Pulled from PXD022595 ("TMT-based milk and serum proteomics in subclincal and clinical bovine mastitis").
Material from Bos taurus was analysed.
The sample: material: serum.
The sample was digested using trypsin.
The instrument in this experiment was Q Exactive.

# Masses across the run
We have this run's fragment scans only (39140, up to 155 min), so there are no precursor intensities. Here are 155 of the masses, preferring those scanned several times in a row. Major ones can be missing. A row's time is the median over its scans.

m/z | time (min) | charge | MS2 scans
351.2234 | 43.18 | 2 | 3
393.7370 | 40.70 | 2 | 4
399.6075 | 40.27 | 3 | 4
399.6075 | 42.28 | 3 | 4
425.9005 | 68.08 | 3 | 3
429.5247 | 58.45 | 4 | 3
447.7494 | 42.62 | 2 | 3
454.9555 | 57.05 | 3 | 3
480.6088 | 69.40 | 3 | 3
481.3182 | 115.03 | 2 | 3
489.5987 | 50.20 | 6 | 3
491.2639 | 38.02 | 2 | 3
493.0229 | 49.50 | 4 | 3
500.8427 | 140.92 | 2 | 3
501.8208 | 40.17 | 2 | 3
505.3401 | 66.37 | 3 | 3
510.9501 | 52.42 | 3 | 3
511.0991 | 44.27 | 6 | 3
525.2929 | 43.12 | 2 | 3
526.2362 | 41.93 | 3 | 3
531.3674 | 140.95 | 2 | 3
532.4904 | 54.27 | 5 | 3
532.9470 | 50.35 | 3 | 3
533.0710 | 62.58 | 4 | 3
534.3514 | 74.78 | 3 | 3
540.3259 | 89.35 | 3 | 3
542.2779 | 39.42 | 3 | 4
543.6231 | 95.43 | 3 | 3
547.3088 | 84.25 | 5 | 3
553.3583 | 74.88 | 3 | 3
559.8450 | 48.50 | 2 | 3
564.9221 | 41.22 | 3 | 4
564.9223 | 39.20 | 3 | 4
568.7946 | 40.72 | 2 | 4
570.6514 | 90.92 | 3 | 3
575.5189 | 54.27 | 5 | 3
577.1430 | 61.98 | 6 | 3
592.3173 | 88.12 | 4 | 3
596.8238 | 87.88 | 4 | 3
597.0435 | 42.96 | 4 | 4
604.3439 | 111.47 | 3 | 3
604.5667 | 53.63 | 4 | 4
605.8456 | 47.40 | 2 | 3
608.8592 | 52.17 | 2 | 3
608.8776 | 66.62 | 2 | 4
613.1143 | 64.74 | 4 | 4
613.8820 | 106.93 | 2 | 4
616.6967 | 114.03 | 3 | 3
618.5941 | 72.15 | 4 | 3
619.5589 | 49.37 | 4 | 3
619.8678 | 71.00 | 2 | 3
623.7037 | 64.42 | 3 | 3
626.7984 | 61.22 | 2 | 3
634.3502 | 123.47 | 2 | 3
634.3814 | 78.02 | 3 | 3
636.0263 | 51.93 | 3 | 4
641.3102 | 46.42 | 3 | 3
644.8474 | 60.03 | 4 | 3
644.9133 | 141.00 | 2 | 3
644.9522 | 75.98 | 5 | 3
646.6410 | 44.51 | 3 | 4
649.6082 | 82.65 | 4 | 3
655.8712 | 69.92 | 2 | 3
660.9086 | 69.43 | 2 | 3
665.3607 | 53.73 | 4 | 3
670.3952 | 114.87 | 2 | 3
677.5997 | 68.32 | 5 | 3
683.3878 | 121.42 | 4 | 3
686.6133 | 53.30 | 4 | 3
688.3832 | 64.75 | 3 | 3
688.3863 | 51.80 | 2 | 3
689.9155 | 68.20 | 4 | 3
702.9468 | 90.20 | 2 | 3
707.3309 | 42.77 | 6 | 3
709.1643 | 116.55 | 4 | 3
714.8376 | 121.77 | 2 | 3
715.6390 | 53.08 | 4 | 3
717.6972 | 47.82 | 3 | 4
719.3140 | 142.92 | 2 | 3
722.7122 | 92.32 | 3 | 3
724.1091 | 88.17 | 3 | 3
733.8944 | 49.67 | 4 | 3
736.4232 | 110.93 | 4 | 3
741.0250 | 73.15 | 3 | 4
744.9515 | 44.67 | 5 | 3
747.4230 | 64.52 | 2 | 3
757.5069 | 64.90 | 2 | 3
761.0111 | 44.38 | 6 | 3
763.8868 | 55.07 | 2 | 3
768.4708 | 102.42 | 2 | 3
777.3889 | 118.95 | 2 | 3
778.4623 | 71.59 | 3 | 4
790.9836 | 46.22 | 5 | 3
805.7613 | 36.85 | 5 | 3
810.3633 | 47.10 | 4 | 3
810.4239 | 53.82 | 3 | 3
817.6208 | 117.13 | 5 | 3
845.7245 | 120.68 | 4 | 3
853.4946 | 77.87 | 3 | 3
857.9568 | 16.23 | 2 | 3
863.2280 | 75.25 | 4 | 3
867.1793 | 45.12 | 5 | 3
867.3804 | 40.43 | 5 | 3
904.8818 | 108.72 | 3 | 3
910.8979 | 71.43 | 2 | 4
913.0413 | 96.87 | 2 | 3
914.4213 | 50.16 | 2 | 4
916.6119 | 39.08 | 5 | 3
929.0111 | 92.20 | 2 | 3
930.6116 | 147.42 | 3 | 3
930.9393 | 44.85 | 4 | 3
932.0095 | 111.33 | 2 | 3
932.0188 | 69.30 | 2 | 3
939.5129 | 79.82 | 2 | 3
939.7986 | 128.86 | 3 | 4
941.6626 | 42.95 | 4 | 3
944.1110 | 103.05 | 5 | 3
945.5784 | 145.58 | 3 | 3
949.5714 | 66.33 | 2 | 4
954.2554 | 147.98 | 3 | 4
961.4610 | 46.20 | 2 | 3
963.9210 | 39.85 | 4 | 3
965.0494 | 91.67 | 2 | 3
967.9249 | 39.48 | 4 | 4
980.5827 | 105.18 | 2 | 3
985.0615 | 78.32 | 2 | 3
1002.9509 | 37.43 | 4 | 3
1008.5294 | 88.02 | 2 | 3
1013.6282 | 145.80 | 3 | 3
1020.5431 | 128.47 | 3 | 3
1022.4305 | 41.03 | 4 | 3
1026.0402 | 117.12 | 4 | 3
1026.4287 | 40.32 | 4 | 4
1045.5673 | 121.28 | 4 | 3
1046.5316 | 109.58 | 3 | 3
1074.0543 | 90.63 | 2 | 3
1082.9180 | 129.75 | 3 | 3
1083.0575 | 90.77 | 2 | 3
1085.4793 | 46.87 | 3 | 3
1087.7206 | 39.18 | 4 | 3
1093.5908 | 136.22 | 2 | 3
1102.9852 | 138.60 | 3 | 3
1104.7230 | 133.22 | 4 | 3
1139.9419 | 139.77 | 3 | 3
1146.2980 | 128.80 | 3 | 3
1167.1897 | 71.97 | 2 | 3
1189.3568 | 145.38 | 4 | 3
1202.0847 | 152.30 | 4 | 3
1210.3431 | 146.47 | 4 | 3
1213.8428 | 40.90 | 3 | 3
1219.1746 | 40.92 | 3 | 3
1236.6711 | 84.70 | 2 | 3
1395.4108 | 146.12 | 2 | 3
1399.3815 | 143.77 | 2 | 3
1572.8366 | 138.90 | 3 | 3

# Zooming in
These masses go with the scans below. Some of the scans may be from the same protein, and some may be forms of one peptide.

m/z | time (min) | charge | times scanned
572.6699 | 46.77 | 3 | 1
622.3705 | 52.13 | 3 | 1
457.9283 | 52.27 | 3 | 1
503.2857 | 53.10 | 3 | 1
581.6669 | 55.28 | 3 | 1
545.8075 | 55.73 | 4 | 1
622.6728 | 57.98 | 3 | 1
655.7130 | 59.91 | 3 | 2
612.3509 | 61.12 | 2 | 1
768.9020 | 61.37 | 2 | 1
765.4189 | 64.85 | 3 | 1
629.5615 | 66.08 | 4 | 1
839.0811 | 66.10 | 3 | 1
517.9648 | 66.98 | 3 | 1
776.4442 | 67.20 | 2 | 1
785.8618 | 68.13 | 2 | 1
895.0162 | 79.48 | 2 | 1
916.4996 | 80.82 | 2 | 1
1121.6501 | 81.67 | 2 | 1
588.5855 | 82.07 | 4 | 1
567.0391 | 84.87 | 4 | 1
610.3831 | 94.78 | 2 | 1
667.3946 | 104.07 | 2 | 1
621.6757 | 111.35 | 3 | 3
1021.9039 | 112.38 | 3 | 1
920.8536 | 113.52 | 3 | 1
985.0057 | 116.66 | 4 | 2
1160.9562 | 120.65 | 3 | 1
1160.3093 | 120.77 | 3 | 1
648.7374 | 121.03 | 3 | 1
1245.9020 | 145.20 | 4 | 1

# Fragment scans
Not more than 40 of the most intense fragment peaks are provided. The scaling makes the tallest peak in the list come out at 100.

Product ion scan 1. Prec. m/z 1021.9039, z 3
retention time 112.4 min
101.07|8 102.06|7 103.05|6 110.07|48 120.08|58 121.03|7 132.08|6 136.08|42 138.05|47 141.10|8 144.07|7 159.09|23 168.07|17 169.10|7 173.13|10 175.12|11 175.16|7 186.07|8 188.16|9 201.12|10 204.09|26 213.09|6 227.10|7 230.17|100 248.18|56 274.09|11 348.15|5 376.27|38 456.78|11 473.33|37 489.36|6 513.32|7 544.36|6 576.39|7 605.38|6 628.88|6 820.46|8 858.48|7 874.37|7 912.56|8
Likeliest peptide: (tmt)-LVYHLGLPYSFLTFTYVEDSIK(tmt)
Match confidence: very likely
Protein: Selenoprotein P (SELENOP, P49907)
Annotation: 230.17 intact tag; 120.08 imm(F); 110.07 imm(H); 136.08 imm(Y); 376.27 y1; 456.78 b6^2+; 912.56 b6; 820.46 y5; 513.32 b7^2+; 102.06 imm(E); 576.39 y3; 858.48 b13-H2O^2+; 489.36 y2; 605.38 b3; 348.15 internal PYS

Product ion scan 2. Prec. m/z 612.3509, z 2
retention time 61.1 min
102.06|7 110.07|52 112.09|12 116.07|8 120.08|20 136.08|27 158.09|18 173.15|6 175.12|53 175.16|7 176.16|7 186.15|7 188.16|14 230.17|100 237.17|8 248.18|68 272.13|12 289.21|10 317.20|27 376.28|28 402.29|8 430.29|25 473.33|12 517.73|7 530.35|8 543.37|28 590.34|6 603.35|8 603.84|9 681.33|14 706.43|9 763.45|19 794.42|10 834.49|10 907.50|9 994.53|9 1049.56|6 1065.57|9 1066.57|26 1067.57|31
Likeliest peptide: (tmt)-TLVYGATNR
Match confidence: likely
Runners-up: (tmt)-TVLYGATNR, long shot
Two adjacent residues could be the other way round.
Annotation under the best match: 230.17 intact tag; 175.12 y1; 543.37 b3; 136.08 imm(Y); 763.45 b5; 158.09 y1-NH3; 681.33 y6; 112.09 imm(R-NH3); 272.13 y2-NH3; 834.49 b6; 706.43 b4; 603.84 precursor-NH3^2+; 603.35 precursor-H2O^2+

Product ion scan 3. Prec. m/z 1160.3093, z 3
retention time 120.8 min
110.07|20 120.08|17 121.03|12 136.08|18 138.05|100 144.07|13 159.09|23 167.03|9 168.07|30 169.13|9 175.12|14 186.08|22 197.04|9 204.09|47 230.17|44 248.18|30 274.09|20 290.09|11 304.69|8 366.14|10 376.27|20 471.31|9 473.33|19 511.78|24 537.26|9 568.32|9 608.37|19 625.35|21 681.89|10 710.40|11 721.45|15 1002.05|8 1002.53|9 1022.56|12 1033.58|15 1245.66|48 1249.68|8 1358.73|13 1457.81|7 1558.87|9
Likeliest peptide: (tmt)-GLAHLWDLNLGWNSLTVLPDTAFQGLAGLR via the M+1 peak
Match confidence: very likely
Protein: Insulin-like growth factor-binding protein complex acid labile subunit (IGFALS, A0AAA9TBM6)
Annotation: 1245.66 y12; 230.17 intact tag; 511.78 b7^2+; 159.09 imm(W); 625.35 b9^2+; 110.07 imm(H); 608.37 b4; 120.08 imm(F); 1033.58 y10; 721.45 b5; 175.12 y1; 1358.73 y13; 1022.56 b7; 710.40 b11^2+; 681.89 b10^2+; 568.32 b8^2+; 1002.53 b16-NH3^2+; 471.31 b3; 1558.87 y15; 304.69 b4^2+; 1249.68 b9; 1002.05 b16-H2O^2+; 1457.81 y14

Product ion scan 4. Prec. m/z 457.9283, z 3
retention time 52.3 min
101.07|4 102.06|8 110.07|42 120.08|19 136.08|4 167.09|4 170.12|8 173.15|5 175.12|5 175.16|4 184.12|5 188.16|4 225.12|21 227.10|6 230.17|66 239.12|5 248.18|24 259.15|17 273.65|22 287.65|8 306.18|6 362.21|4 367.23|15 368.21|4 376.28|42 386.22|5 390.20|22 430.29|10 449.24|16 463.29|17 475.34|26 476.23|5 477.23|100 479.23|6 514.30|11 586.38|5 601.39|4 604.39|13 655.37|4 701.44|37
Likeliest peptide: (tmt)-C(cam)SPPPEVK(tmt)
Match confidence: near certain
Protein: Sushi domain-containing protein (G3N0S9)
Annotation: 477.23 b2; 230.17 intact tag; 376.28 y1; 701.44 y4; 475.34 y2; 390.20 b1; 449.24 a2; 604.39 y3; 102.06 imm(E); 227.10 internal PE; 586.38 y3-H2O; 362.21 a1

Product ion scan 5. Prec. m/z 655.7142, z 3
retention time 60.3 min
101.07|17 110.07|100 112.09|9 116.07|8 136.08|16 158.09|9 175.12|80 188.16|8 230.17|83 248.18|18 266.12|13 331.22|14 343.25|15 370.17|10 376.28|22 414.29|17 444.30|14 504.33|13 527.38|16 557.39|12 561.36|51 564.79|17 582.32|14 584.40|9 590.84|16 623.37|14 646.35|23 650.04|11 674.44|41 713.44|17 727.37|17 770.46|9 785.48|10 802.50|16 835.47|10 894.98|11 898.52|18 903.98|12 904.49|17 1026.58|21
Likeliest peptide: (tmt)-LAIGEGQQHQLGGAK(tmt)
Match confidence: near certain
Protein: Fibrinogen gamma-B chain (FGG, P12799)
Annotation: 110.07 imm(H); 230.17 intact tag; 561.36 y4; 674.44 y5; 646.35 b10^2+; 376.28 y1; 1026.58 b8; 898.52 b7; 713.44 b5; 414.29 b2; 101.07 imm(Q); 802.50 y6; 527.38 b3; 343.25 b1; 582.32 b9^2+; 266.12 internal QH; 504.33 y3; 650.04 precursor-NH3^3+; 785.48 y6-NH3; 770.46 b6; 584.40 b4

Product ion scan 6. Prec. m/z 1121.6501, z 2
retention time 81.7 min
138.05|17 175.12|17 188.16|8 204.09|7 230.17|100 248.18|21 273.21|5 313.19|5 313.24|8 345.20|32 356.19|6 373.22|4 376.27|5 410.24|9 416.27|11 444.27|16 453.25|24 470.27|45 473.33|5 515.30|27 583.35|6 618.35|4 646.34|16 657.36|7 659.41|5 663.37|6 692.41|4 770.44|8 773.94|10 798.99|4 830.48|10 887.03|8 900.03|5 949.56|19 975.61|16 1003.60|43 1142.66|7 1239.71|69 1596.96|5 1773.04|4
Likeliest peptide: (tmt)-DVAMK(tmt)PPSVYLLPPTR
Match confidence: near certain
Protein: Ig mu chain C region (A0A3Q1M032)
Annotation: 230.17 intact tag; 1239.71 y11; 470.27 y4; 1003.60 b5; 345.20 b1; 515.30 b3; 453.25 y4-NH3; 949.56 y15^2+; 175.12 y1; 444.27 b2; 646.34 b4; 975.61 a5; 416.27 a2; 830.48 b11^2+; 773.94 b10^2+; 887.03 b12^2+; 657.36 internal PPSVYL; 1142.66 y10; 356.19 y3-NH3; 583.35 y5; 900.03 y14^2+; 659.41 internal VAMK(tmt); 1596.96 y12; 798.99 y12^2+; 692.41 b9^2+; 1773.04 b12; 373.22 y3; 618.35 a4

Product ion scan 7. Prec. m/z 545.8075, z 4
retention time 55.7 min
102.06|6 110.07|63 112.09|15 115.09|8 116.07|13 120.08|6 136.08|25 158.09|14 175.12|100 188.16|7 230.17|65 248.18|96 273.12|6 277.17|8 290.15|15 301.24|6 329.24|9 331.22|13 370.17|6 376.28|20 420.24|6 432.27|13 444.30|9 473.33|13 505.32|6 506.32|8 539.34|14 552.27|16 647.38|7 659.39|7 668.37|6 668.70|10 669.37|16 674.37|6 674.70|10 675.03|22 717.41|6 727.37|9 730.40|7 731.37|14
Likeliest peptide: (tmt)-VIYK(tmt)DSERPSGISDR
Match confidence: very likely
Protein: Ig-like domain-containing protein (A0AAA9SGJ8)
Annotation: 175.12 y1; 230.17 intact tag; 136.08 imm(Y); 552.27 y10^2+; 669.37 b14^3+; 290.15 y2; 112.09 imm(R-NH3); 539.34 b5^2+; 158.09 y1-NH3; 731.37 y7; 329.24 b1; 647.38 b7^2+; 102.06 imm(E); 273.12 y2-NH3; 301.24 a1

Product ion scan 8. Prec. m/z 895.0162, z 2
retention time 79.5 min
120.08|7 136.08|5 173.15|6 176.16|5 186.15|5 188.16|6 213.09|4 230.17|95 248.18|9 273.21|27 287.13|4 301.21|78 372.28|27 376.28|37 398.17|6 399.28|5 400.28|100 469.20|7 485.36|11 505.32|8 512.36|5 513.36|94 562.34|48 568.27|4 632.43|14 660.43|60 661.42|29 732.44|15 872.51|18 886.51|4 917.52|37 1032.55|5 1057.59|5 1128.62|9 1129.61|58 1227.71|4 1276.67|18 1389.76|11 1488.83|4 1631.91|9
Likeliest peptide: (tmt)-AVLFPDGQAVGEK(tmt)
Match confidence: near certain
Protein: Conglutinin (CGN1, P23805) (or a close relative)
Annotation: 400.28 b2; 230.17 intact tag; 513.36 b3; 301.21 b1; 660.43 b4; 1129.61 y9; 562.34 y3; 376.28 y1; 917.52 y7; 273.21 a1; 372.28 a2; 1276.67 y10; 872.51 b6; 732.44 y5; 632.43 a4; 485.36 a3; 1389.76 y11; 1128.62 b9; 505.32 y2; 469.20 internal PDGQA; 120.08 imm(F); 398.17 internal PDGQ; 1057.59 b8; 1032.55 y8; 213.09 internal PD; 886.51 precursor-NH3^2+; 1488.83 y12; 568.27 internal PDGQAV

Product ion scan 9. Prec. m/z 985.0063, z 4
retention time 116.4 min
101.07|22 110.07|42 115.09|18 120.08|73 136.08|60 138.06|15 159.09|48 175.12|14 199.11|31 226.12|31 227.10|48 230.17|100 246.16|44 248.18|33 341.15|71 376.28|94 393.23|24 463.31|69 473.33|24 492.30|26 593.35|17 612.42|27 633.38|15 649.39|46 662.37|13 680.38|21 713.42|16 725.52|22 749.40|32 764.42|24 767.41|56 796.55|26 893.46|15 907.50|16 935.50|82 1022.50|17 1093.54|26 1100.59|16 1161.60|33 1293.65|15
Likeliest peptide: (tmt)-YVTSSPAPEPQDPSVYFVHSILTVAEEDWSK(tmt)
Match confidence: near certain
Protein: Ig mu chain C region (A0A3Q1M032)
Annotation: 230.17 intact tag; 376.28 y1; 935.50 b7; 120.08 imm(F); 341.15 internal PQD; 463.31 y2; 136.08 imm(Y); 767.41 b5; 227.10 internal PE; 159.09 imm(W); 649.39 y3; 110.07 imm(H); 1161.60 b9; 749.40 b5-H2O; 226.12 internal PQ; 199.11 internal PE-CO; 492.30 b2; 1093.54 y7; 393.23 b1; 764.42 y4; 101.07 imm(Q); 680.38 b4; 593.35 b3; 1022.50 y6; 907.50 a7; 893.46 y5; 1293.65 y9; 662.37 b4-H2O

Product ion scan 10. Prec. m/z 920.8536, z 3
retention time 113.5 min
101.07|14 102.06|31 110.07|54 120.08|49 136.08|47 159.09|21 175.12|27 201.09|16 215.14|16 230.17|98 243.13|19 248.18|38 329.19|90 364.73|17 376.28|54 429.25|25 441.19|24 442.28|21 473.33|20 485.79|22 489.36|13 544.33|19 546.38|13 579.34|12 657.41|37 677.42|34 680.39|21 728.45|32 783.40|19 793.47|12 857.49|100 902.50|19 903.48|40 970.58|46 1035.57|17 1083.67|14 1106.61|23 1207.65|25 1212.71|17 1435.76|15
Likeliest peptide: (tmt)-SLGGLAELLELDLTANQLTHLPGR
Match confidence: near certain
Protein: Insulin-like growth factor-binding protein complex acid labile subunit (IGFALS, A0AAA9TBM6)
Annotation: 857.49 b7; 230.17 intact tag; 329.19 y3; 110.07 imm(H); 970.58 b8; 657.41 b5; 728.45 b6; 102.06 imm(E); 175.12 y1; 1207.65 y11; 1106.61 y10; 442.28 y4; 680.39 y6; 243.13 internal EL; 544.33 b4; 1212.71 b10; 1035.57 y9; 201.09 internal AE; 215.14 internal LT; 1435.76 y13; 1083.67 b9; 101.07 imm(Q); 579.34 y5; 793.47 y7

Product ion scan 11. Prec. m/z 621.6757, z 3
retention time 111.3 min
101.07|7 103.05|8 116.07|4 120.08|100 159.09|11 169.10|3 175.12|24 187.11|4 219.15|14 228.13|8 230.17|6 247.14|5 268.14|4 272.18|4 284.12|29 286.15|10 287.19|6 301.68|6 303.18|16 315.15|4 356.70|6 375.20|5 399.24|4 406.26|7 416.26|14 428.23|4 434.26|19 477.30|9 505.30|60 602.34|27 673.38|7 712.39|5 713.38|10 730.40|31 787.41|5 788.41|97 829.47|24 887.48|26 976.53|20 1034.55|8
Likeliest peptide: (tmt)-GFAPADVFVQWLQR
Match confidence: near certain
Protein: Ig mu chain C region (A0A3Q1M032)
Annotation: 120.08 imm(F); 788.41 b6; 505.30 b3; 730.40 y5; 284.12 internal PAD; 887.48 b7; 175.12 y1; 829.47 y6; 976.53 y7; 434.26 b2; 303.18 y2; 416.26 y3; 219.15 internal VF-CO; 159.09 imm(W); 286.15 y2-NH3; 713.38 y5-NH3; 477.30 a3; 228.13 internal VQ; 1034.55 b8; 673.38 b5; 101.07 imm(Q); 406.26 a2; 287.19 b1; 230.17 intact tag; 247.14 internal VF; 375.20 internal FVQ; 315.15 internal QW; 399.24 y3-NH3; 428.23 internal QWL; 169.10 internal AP

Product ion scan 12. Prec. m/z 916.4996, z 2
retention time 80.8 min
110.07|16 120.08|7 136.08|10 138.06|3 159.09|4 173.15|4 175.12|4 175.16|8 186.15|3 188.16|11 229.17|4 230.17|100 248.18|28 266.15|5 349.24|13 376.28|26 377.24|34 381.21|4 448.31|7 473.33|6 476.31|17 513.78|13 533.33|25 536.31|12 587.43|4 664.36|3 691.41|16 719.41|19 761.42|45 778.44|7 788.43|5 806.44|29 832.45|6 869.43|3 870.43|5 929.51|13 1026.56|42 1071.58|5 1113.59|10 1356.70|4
Likeliest peptide: (tmt)-FVGWSPPAPQC(cam)K(tmt)
Match confidence: near certain
Protein: Sushi domain-containing protein (G3N0S9)
Annotation: 230.17 intact tag; 761.42 y4; 1026.56 y7; 377.24 b1; 806.44 b5; 376.28 y1; 533.33 b3; 719.41 b4; 476.31 b2; 691.41 a4; 513.78 y7^2+; 349.24 a1; 929.51 y6; 536.31 y2; 1113.59 y8; 120.08 imm(F); 448.31 a2; 778.44 a5; 832.45 y5; 266.15 internal PPA; 1071.58 b8; 788.43 b5-H2O; 1356.70 y10; 159.09 imm(W); 664.36 y3

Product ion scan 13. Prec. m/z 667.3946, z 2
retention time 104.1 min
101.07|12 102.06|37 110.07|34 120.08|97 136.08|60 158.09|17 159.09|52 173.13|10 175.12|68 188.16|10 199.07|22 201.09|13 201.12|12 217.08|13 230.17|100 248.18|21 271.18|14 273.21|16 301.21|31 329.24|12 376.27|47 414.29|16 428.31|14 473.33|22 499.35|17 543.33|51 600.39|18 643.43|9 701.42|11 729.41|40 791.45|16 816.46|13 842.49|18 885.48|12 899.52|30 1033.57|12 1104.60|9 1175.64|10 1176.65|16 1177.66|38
Likeliest peptide: (tmt)-ALEWLGFIR
Match confidence: near certain
Annotation: 230.17 intact tag; 120.08 imm(F); 175.12 y1; 159.09 imm(W); 543.33 b3; 729.41 b4; 102.06 imm(E); 301.21 b1; 899.52 b6; 842.49 b5; 158.09 y1-NH3; 273.21 a1; 414.29 b2; 791.45 y6; 271.18 y2-NH3; 1033.57 y8; 701.42 a4

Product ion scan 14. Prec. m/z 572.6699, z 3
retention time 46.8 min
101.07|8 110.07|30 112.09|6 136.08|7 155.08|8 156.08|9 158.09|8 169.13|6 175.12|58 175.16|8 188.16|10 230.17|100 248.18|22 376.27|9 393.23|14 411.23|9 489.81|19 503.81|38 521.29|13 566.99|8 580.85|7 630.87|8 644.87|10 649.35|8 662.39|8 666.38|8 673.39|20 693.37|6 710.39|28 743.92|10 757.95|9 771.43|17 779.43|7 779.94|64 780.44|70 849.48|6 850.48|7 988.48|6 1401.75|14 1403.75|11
Likeliest peptide: (tmt)-YQQK(tmt)PGQGPVR
Match confidence: near certain
Protein: Ig-like domain-containing protein (A0AAA9SGJ8)
Annotation: 230.17 intact tag; 175.12 y1; 503.81 b4^2+; 710.39 y7; 673.39 b8^2+; 393.23 b1; 521.29 b2; 644.87 b7^2+; 411.23 y4-NH3; 566.99 precursor-NH3^3+; 101.07 imm(Q); 649.35 b3; 662.39 y10^2+; 158.09 y1-NH3; 580.85 b6^2+; 136.08 imm(Y); 693.37 y7-NH3; 112.09 imm(R-NH3)

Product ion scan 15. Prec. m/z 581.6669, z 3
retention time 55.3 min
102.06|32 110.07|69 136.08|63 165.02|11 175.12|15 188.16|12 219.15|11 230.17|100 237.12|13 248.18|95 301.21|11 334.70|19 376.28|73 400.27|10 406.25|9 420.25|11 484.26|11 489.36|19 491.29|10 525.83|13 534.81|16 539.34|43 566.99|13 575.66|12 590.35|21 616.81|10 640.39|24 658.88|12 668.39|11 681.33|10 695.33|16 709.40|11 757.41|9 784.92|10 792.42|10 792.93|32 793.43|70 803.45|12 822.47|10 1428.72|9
Likeliest peptide: (tmt)-AVRPGETYTYK(tmt)
Match confidence: near certain
Protein: Coagulation factor V (F5, Q28107)
Annotation: 230.17 intact tag; 376.28 y1; 136.08 imm(Y); 539.34 y2; 102.06 imm(E); 640.39 y3; 575.66 precursor-H2O^3+; 803.45 y4; 420.25 b6^2+; 301.21 b1; 822.47 b6-NH3; 400.27 b2

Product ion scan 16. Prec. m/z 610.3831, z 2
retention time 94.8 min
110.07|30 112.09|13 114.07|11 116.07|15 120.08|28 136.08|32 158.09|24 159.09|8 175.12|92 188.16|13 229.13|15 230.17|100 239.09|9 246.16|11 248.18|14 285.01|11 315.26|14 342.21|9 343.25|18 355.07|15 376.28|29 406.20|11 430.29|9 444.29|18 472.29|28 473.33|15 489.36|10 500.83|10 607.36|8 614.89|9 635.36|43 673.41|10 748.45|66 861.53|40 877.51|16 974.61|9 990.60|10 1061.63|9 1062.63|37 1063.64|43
Likeliest peptide: (tmt)-LEYLLLAR
Match confidence: near certain
Protein: Insulin-like growth factor-binding protein complex acid labile subunit (IGFALS, A0AAA9TBM6)
Annotation: 230.17 intact tag; 175.12 y1; 748.45 b4; 635.36 b3; 861.53 b5; 136.08 imm(Y); 472.29 b2; 158.09 y1-NH3; 343.25 b1; 877.51 y7; 229.13 y2-NH3; 315.26 a1; 112.09 imm(R-NH3); 406.20 internal EYL; 246.16 y2; 342.21 y3-NH3; 974.61 b6; 607.36 a3

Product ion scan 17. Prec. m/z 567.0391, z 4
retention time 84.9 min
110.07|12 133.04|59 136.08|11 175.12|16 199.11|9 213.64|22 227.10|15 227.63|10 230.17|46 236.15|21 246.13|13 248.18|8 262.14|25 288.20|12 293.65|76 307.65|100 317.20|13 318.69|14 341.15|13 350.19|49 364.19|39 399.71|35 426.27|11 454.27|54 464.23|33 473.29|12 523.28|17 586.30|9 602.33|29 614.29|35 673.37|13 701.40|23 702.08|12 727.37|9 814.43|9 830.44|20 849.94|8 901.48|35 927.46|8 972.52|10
Likeliest peptide: no confident match

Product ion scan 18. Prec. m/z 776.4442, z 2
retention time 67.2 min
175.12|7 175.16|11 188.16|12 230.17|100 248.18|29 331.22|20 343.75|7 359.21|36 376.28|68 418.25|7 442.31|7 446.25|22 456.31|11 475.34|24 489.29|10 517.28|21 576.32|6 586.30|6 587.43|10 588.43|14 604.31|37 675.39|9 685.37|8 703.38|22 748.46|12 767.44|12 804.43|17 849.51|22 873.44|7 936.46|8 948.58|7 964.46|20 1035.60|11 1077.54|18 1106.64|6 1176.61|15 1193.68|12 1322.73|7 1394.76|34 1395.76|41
Likeliest peptide: (tmt)-ESASVTC(cam)LVK(tmt)
Match confidence: near certain
Protein: Ig mu chain C region (A0A3Q1M032)
Annotation: 230.17 intact tag; 376.28 y1; 604.31 b4; 359.21 b1; 475.34 y2; 703.38 b5; 849.51 y5; 446.25 b2; 517.28 b3; 331.22 a1; 964.46 b7; 1077.54 b8; 804.43 b6; 1176.61 b9; 588.43 y3; 1193.68 y9; 748.46 y4; 767.44 precursor-H2O^2+; 1035.60 y7; 489.29 a3; 675.39 a5; 936.46 a7; 685.37 b5-H2O; 948.58 y6; 418.25 a2; 576.32 a4; 586.30 b4-H2O; 1106.64 y8

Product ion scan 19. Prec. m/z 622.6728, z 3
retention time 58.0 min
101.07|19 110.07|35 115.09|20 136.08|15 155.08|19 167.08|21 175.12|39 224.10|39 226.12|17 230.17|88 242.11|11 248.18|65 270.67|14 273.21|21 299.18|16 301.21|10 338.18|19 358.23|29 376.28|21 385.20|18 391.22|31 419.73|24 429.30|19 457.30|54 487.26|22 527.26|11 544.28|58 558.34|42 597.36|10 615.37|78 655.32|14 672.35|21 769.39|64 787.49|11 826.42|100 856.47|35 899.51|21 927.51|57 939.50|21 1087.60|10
Likeliest peptide: (tmt)-AGVTGPSGAIGPQGPSGAR
Match confidence: near certain
Protein: Conglutinin (CGN1, P23805)
Annotation: 826.42 y9; 230.17 intact tag; 615.37 b5; 769.39 y8; 544.28 y6; 927.51 b9; 457.30 b3; 558.34 b4; 175.12 y1; 224.10 internal GPS-H2O; 856.47 b8; 358.23 b2; 487.26 y5; 899.51 a9; 939.50 y10; 672.35 y7; 273.21 a1; 155.08 internal GP; 429.30 a3; 101.07 imm(Q); 385.20 y8^2+; 226.12 internal PQ; 655.32 y7-NH3; 242.11 internal GPS; 527.26 y6-NH3; 301.21 b1; 597.36 b5-H2O

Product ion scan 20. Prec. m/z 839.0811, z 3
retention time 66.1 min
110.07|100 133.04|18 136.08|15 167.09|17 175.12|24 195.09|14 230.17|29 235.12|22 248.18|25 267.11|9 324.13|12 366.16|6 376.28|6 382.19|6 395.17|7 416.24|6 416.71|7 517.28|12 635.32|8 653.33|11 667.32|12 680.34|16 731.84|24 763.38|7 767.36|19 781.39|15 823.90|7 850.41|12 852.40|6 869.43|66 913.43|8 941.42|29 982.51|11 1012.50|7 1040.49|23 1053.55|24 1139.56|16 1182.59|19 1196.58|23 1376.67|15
Likeliest peptide: (tmt)-GETYTC(cam)VVGHEALPHMVTER
Match confidence: near certain
Protein: Ig mu chain C region (A0A3Q1M032)
Annotation: 110.07 imm(H); 869.43 y7; 230.17 intact tag; 941.42 b6; 175.12 y1; 1053.55 y9; 731.84 b11^2+; 1196.58 b9; 1040.49 b7; 235.12 internal PH; 767.36 b12^2+; 1182.59 y10; 133.04 imm(C(cam)); 167.09 internal GH-CO; 680.34 b4; 1139.56 b8; 1376.67 y12; 136.08 imm(Y); 781.39 b5; 195.09 internal GH; 517.28 b3; 667.32 b10^2+; 324.13 internal GHE; 982.51 y8; 267.11 internal HE; 635.32 y5; 913.43 a6; 395.17 internal GHEA; 823.90 b13^2+; 763.38 b5-H2O; 1012.50 a7; 852.40 y7-NH3; 366.16 internal PHM; 416.24 b2

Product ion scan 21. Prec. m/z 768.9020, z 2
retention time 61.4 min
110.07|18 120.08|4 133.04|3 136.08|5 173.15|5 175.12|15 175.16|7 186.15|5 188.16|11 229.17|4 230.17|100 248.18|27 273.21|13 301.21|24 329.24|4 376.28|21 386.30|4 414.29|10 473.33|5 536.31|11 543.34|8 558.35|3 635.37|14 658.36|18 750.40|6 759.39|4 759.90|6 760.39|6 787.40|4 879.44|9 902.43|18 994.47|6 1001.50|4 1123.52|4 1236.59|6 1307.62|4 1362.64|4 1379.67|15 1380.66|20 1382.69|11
Likeliest peptide: (tmt)-ALEDEDVC(cam)K(tmt)
Match confidence: near certain
Protein: Selenoprotein P (SELENOP, P49907)
Annotation: 230.17 intact tag; 301.21 b1; 376.28 y1; 658.36 b4; 902.43 b6; 635.37 y3; 273.21 a1; 536.31 y2; 414.29 b2; 879.44 y5; 543.34 b3; 994.47 y6; 750.40 y4; 1236.59 y8; 760.39 precursor-NH3^2+; 759.90 precursor-H2O^2+; 1001.50 b7; 1123.52 y7; 787.40 b5; 386.30 a2; 133.04 imm(C(cam))

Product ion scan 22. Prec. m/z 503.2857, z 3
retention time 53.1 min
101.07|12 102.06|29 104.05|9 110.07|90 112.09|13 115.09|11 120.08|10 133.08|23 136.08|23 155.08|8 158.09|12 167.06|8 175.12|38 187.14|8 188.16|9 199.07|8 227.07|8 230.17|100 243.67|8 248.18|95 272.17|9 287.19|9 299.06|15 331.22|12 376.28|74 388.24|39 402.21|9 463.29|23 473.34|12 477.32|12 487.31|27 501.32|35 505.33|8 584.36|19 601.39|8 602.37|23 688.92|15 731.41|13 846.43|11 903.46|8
Likeliest peptide: (tmt)-GTLTEDGTQK(tmt)
Match confidence: near certain
Protein: Coagulation factor V (F5, Q28107)
Annotation: 230.17 intact tag; 376.28 y1; 388.24 b2; 501.32 b3; 102.06 imm(E); 487.31 y2-NH3; 602.37 b4; 584.36 b4-H2O; 731.41 b5; 101.07 imm(Q); 287.19 b1; 903.46 b7

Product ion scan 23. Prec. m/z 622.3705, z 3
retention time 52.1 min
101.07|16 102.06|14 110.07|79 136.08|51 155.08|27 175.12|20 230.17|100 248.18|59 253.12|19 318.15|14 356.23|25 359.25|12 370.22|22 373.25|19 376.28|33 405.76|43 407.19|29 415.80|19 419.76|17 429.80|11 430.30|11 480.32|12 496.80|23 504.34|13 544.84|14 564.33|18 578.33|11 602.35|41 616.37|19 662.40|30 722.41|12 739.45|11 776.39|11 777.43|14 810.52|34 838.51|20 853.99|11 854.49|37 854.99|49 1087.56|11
Likeliest peptide: (tmt)-K(tmt)GTLTEDGTQK(tmt)
Match confidence: near certain
Protein: Coagulation factor V (F5, Q28107)
Annotation: 230.17 intact tag; 602.35 b7^2+; 376.28 y1; 662.40 y4; 373.25 b3^2+; 616.37 precursor-H2O^3+; 101.07 imm(Q); 102.06 imm(E); 544.84 b6^2+; 777.43 y5; 504.34 y2; 359.25 y1-NH3; 480.32 b5^2+; 430.30 b4^2+ isotope; 429.80 b4^2+

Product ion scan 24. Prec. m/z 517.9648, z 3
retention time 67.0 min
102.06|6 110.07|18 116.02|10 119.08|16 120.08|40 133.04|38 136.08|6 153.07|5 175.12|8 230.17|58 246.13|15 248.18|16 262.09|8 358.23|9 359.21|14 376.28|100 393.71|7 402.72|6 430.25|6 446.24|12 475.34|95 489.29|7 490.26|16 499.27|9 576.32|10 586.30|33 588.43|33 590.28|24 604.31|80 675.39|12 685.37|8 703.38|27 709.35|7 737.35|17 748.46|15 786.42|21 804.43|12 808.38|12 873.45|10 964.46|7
The same neutral mass as scan 18, in a different charge state and at about the same time. The peaks in common include scan 18's b4, b5, b6, b7, y1, y2, y3 and y4.
Likeliest peptide: (tmt)-ESASVTC(cam)LVK(tmt)
Match confidence: near certain
Protein: Ig mu chain C region (A0A3Q1M032)
Annotation: 376.28 y1; 475.34 y2; 604.31 b4; 230.17 intact tag; 133.04 imm(C(cam)); 588.43 y3; 586.30 b4-H2O; 703.38 b5; 786.42 b6-H2O; 748.46 y4; 359.21 b1; 446.24 b2; 804.43 b6; 675.39 a5; 576.32 a4; 499.27 b3-H2O; 262.09 internal TC(cam); 685.37 b5-H2O; 489.29 a3; 964.46 b7; 102.06 imm(E)

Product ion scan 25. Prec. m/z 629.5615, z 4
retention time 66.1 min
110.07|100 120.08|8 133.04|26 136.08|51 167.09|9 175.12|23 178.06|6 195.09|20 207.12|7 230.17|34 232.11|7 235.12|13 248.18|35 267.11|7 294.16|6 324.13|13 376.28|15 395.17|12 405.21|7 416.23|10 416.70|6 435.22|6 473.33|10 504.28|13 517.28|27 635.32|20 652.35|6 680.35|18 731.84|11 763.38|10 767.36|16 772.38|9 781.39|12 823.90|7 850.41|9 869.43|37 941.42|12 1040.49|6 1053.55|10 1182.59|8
The same neutral mass as scan 20, at another charge and at about the same time. Recurring here: scan 20's b11^2+, b12^2+, b13^2+, y1, y5, y7, y9 and y10.
Likeliest peptide: (tmt)-GETYTC(cam)VVGHEALPHMVTER
Match confidence: near certain
Protein: Ig mu chain C region (A0A3Q1M032)
Annotation: 110.07 imm(H); 136.08 imm(Y); 869.43 y7; 230.17 intact tag; 517.28 b3; 133.04 imm(C(cam)); 175.12 y1; 635.32 y5; 195.09 internal GH; 680.35 b4; 767.36 b12^2+; 235.12 internal PH; 504.28 y4; 324.13 internal GHE; 781.39 b5; 941.42 b6; 395.17 internal GHEA; 731.84 b11^2+; 1053.55 y9; 763.38 b5-H2O; 416.23 b2; 772.38 y6; 167.09 internal GH-CO; 1182.59 y10; 823.90 b13^2+; 207.12 internal PH-CO; 267.11 internal HE; 405.21 y3; 294.16 internal VGH; 652.35 a4; 1040.49 b7; 435.22 y7^2+

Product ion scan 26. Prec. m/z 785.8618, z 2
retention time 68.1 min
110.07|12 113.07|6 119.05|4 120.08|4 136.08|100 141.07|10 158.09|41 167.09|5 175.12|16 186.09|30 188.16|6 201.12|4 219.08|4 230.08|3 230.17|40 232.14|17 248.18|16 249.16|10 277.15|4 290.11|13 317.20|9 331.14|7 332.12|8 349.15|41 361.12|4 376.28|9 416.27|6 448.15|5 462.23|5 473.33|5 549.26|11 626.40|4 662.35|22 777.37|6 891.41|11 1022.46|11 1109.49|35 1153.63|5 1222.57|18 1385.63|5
Likeliest peptide: NAYLSMNDISTEGR
Match confidence: near certain
Protein: Conglutinin (CGN1, P23805)
Annotation: 136.08 imm(Y); 158.09 a2; 349.15 b3; 1109.49 b10; 186.09 b2; 662.35 y6; 1222.57 y11; 232.14 y2; 175.12 y1; 891.41 y8; 1022.46 b9; 549.26 b5; 249.16 internal YL-CO; 332.12 b3-NH3; 331.14 b3-H2O; 777.37 y7; 1385.63 y12; 462.23 b4; 448.15 internal SMND; 201.12 internal LS; 219.08 internal SM; 277.15 internal YL; 361.12 internal MND; 230.08 internal ND

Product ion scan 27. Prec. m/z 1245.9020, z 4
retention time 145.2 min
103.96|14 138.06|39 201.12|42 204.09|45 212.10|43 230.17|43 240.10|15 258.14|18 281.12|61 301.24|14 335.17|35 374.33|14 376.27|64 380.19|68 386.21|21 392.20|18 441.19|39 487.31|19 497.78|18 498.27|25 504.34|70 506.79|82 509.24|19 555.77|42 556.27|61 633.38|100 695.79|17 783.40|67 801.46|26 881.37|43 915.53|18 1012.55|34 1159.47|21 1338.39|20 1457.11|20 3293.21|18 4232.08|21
Likeliest peptide: not identified

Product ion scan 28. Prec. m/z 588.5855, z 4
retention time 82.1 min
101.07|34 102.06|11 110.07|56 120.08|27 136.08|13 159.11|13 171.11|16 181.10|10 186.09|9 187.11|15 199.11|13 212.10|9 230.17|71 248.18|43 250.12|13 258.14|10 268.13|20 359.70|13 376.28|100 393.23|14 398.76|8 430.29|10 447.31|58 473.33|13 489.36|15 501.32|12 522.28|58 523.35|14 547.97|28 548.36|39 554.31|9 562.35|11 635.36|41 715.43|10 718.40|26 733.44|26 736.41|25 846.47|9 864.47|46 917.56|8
Likeliest peptide: (tmt)-YELTQPTSVSVALGQTAK(tmt)
Match confidence: near certain
Protein: Ig-like domain-containing protein (A0AAA9SGJ8)
Annotation: 376.28 y1; 230.17 intact tag; 447.31 y2; 522.28 b2; 864.47 b5; 635.36 b3; 548.36 y3; 101.07 imm(Q); 718.40 b4-H2O; 733.44 y5; 736.41 b4; 171.11 internal VA; 187.11 internal SV; 393.23 b1; 159.11 internal SV-CO; 199.11 internal PT; 136.08 imm(Y); 102.06 imm(E); 258.14 internal SVA; 181.10 internal PT-H2O; 715.43 y5-H2O; 430.29 y2-NH3; 186.09 internal GQ; 917.56 y7

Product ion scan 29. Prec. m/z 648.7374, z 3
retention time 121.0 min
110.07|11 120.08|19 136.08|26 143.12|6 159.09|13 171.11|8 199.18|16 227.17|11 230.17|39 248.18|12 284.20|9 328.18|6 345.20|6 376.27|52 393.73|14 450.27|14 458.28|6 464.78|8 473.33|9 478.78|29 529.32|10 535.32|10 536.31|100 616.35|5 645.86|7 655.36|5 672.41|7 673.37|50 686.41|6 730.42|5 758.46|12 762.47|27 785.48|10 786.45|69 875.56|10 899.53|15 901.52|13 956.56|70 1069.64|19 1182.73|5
Likeliest peptide: (tmt)-DLASGLIGLLLIC(cam)K(tmt)
Match confidence: near certain
Protein: Coagulation factor V (F5, Q28107)
Annotation: 536.31 y2; 956.56 b8; 786.45 b6; 376.27 y1; 673.37 b5; 230.17 intact tag; 762.47 y4; 1069.64 b9; 199.18 internal LI-CO; 899.53 b7; 758.46 a6; 227.17 internal LI; 529.32 b3; 875.56 y5; 284.20 internal GLI; 171.11 internal GL; 143.12 internal GL-CO; 345.20 b1; 458.28 b2; 616.35 b4; 655.36 b5-H2O; 1182.73 b10

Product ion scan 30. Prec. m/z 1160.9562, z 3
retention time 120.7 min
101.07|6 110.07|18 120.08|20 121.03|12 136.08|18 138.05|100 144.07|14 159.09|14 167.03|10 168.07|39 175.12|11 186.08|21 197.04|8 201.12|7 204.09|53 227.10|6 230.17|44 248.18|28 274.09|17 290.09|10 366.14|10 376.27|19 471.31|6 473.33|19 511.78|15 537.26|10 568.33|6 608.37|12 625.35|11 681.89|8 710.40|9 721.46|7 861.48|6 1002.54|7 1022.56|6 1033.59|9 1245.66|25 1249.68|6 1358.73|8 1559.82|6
Likeliest peptide: (tmt)-GLAHLWDLNLGWN(deam)SLTVLPDTAFQGLAGLR via the M+2 peak
Match confidence: likely
Runners-up: (tmt)-GLAHLWDLNLGWNSLTVLPDTAFQGLAGLR via the M+3 peak, long shot
The 1 Da shift has two readings: isotope or deamidation.
Protein: Insulin-like growth factor-binding protein complex acid labile subunit (IGFALS, A0AAA9TBM6)
Annotation under the best match: 230.17 intact tag; 1245.66 y12; 120.08 imm(F); 110.07 imm(H); 511.78 b7^2+; 159.09 imm(W); 608.37 b4; 175.12 y1; 625.35 b9^2+; 1033.59 y10; 710.40 b11^2+; 681.89 b10^2+; 1358.73 y13; 1002.54 b16-H2O^2+; 721.46 b5; 101.07 imm(Q); 1022.56 b7; 1249.68 b9; 861.48 y8; 568.33 b8^2+; 471.31 b3

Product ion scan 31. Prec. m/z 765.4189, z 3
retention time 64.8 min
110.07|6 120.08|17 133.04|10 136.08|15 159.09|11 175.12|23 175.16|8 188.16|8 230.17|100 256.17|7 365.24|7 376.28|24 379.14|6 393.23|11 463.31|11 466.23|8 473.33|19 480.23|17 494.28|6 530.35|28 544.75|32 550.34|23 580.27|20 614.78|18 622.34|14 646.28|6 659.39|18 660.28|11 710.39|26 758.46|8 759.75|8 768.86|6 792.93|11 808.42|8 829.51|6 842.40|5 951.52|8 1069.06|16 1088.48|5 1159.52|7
Compared with scan 14, the neutral mass is about 578.25 Da heavier. Shared peaks include scan 14's b1, y1 and y7. Moved by the same mass, divided by the ion's charge: scan 14's b4^2+ to 792.93 (b8^2+ here).
Likeliest peptide: (tmt)-YTQWYQQK(tmt)PGQGPVR
Match confidence: very likely
Protein: Ig-like domain-containing protein (A0AAA9SGJ8)
Annotation: 230.17 intact tag; 710.39 y7; 175.12 y1; 136.08 imm(Y); 622.34 b3; 393.23 b1; 159.09 imm(W); 792.93 b8^2+; 808.42 b4; 759.75 precursor-NH3^3+; 365.24 a1; 494.28 b2

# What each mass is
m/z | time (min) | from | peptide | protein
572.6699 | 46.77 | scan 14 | (tmt)-YQQK(tmt)PGQGPVR | Ig-like domain-containing protein (A0AAA9SGJ8)
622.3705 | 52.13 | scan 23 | (tmt)-K(tmt)GTLTEDGTQK(tmt) | F5
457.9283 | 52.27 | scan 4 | (tmt)-C(cam)SPPPEVK(tmt) | Sushi domain-containing protein (G3N0S9)
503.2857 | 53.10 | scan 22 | (tmt)-GTLTEDGTQK(tmt) | F5
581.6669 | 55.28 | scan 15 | (tmt)-AVRPGETYTYK(tmt) | F5
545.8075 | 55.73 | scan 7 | (tmt)-VIYK(tmt)DSERPSGISDR | Ig-like domain-containing protein (A0AAA9SGJ8)
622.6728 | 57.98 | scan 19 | (tmt)-AGVTGPSGAIGPQGPSGAR | CGN1
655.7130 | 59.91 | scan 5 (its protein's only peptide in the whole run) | (tmt)-LAIGEGQQHQLGGAK(tmt) | FGG (rests on one peptide)
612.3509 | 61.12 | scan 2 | (tmt)-TLVYGATNR (uncertain) | -
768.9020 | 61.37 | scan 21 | (tmt)-ALEDEDVC(cam)K(tmt) | SELENOP
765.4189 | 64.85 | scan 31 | (tmt)-YTQWYQQK(tmt)PGQGPVR | Ig-like domain-containing protein (A0AAA9SGJ8)
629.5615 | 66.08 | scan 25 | (tmt)-GETYTC(cam)VVGHEALPHMVTER | Ig mu chain C region (A0A3Q1M032)
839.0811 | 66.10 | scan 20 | (tmt)-GETYTC(cam)VVGHEALPHMVTER | Ig mu chain C region (A0A3Q1M032)
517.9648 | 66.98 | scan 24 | (tmt)-ESASVTC(cam)LVK(tmt) | Ig mu chain C region (A0A3Q1M032)
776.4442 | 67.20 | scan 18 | (tmt)-ESASVTC(cam)LVK(tmt) | Ig mu chain C region (A0A3Q1M032)
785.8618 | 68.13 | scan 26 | NAYLSMNDISTEGR | CGN1
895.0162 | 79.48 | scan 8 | (tmt)-AVLFPDGQAVGEK(tmt) | CGN1 (or a close relative)
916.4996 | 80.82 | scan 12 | (tmt)-FVGWSPPAPQC(cam)K(tmt) | Sushi domain-containing protein (G3N0S9)
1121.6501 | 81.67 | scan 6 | (tmt)-DVAMK(tmt)PPSVYLLPPTR | Ig mu chain C region (A0A3Q1M032)
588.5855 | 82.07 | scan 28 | (tmt)-YELTQPTSVSVALGQTAK(tmt) | Ig-like domain-containing protein (A0AAA9SGJ8)
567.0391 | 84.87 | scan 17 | unlabelled | -
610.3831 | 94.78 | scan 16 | (tmt)-LEYLLLAR | IGFALS
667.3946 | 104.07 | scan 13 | (tmt)-ALEWLGFIR | -
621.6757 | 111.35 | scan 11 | (tmt)-GFAPADVFVQWLQR | Ig mu chain C region (A0A3Q1M032)
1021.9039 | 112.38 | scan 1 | (tmt)-LVYHLGLPYSFLTFTYVEDSIK(tmt) | SELENOP
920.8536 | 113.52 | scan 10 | (tmt)-SLGGLAELLELDLTANQLTHLPGR | IGFALS
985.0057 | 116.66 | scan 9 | (tmt)-YVTSSPAPEPQDPSVYFVHSILTVAEEDWSK(tmt) | Ig mu chain C region (A0A3Q1M032)
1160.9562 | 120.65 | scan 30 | (tmt)-GLAHLWDLNLGWN(deam)SLTVLPDTAFQGLAGLR via the M+2 peak (uncertain) | IGFALS
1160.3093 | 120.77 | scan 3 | (tmt)-GLAHLWDLNLGWNSLTVLPDTAFQGLAGLR via the M+1 peak | IGFALS
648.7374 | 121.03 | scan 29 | (tmt)-DLASGLIGLLLIC(cam)K(tmt) | F5
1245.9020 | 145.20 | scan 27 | unlabelled | -

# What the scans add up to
- Scans 1 and 21: 2 peptides of Selenoprotein P (SELENOP, P49907). These scans cover residues 143-164 and 179-187 of its 402 residues.
- Scans 3, 10, 16 and 30: 3 peptides of Insulin-like growth factor-binding protein complex acid labile subunit (IGFALS, A0AAA9TBM6). These scans cover residues 257-286, 518-541 and 549-556 of its 695 residues.
- Scans 4 and 12: 2 peptides of Sushi domain-containing protein (G3N0S9). These scans cover residues 27-34 and 71-82 of its 192 residues.
- Scans 6, 9, 11, 18, 20, 24 and 25: 5 peptides of Ig mu chain C region (A0A3Q1M032). These scans cover residues 373-388, 395-418 and 427-477 of its 503 residues.
- Scans 7, 14, 28 and 31: 4 peptides of Ig-like domain-containing protein (A0AAA9SGJ8). These scans cover residues 2-19 and 31-60 of its 103 residues.
- Scans 8, 19 and 26: 3 peptides of Conglutinin (CGN1, P23805). These scans cover residues 174-192, 245-257 and 304-317 of its 371 residues. 1 of the peptides could also come from a close relative.
- Scans 15, 22, 23 and 29: 4 peptides of Coagulation factor V (F5, Q28107). These scans cover residues 195-205, 473-483 and 513-526 of its 2211 residues.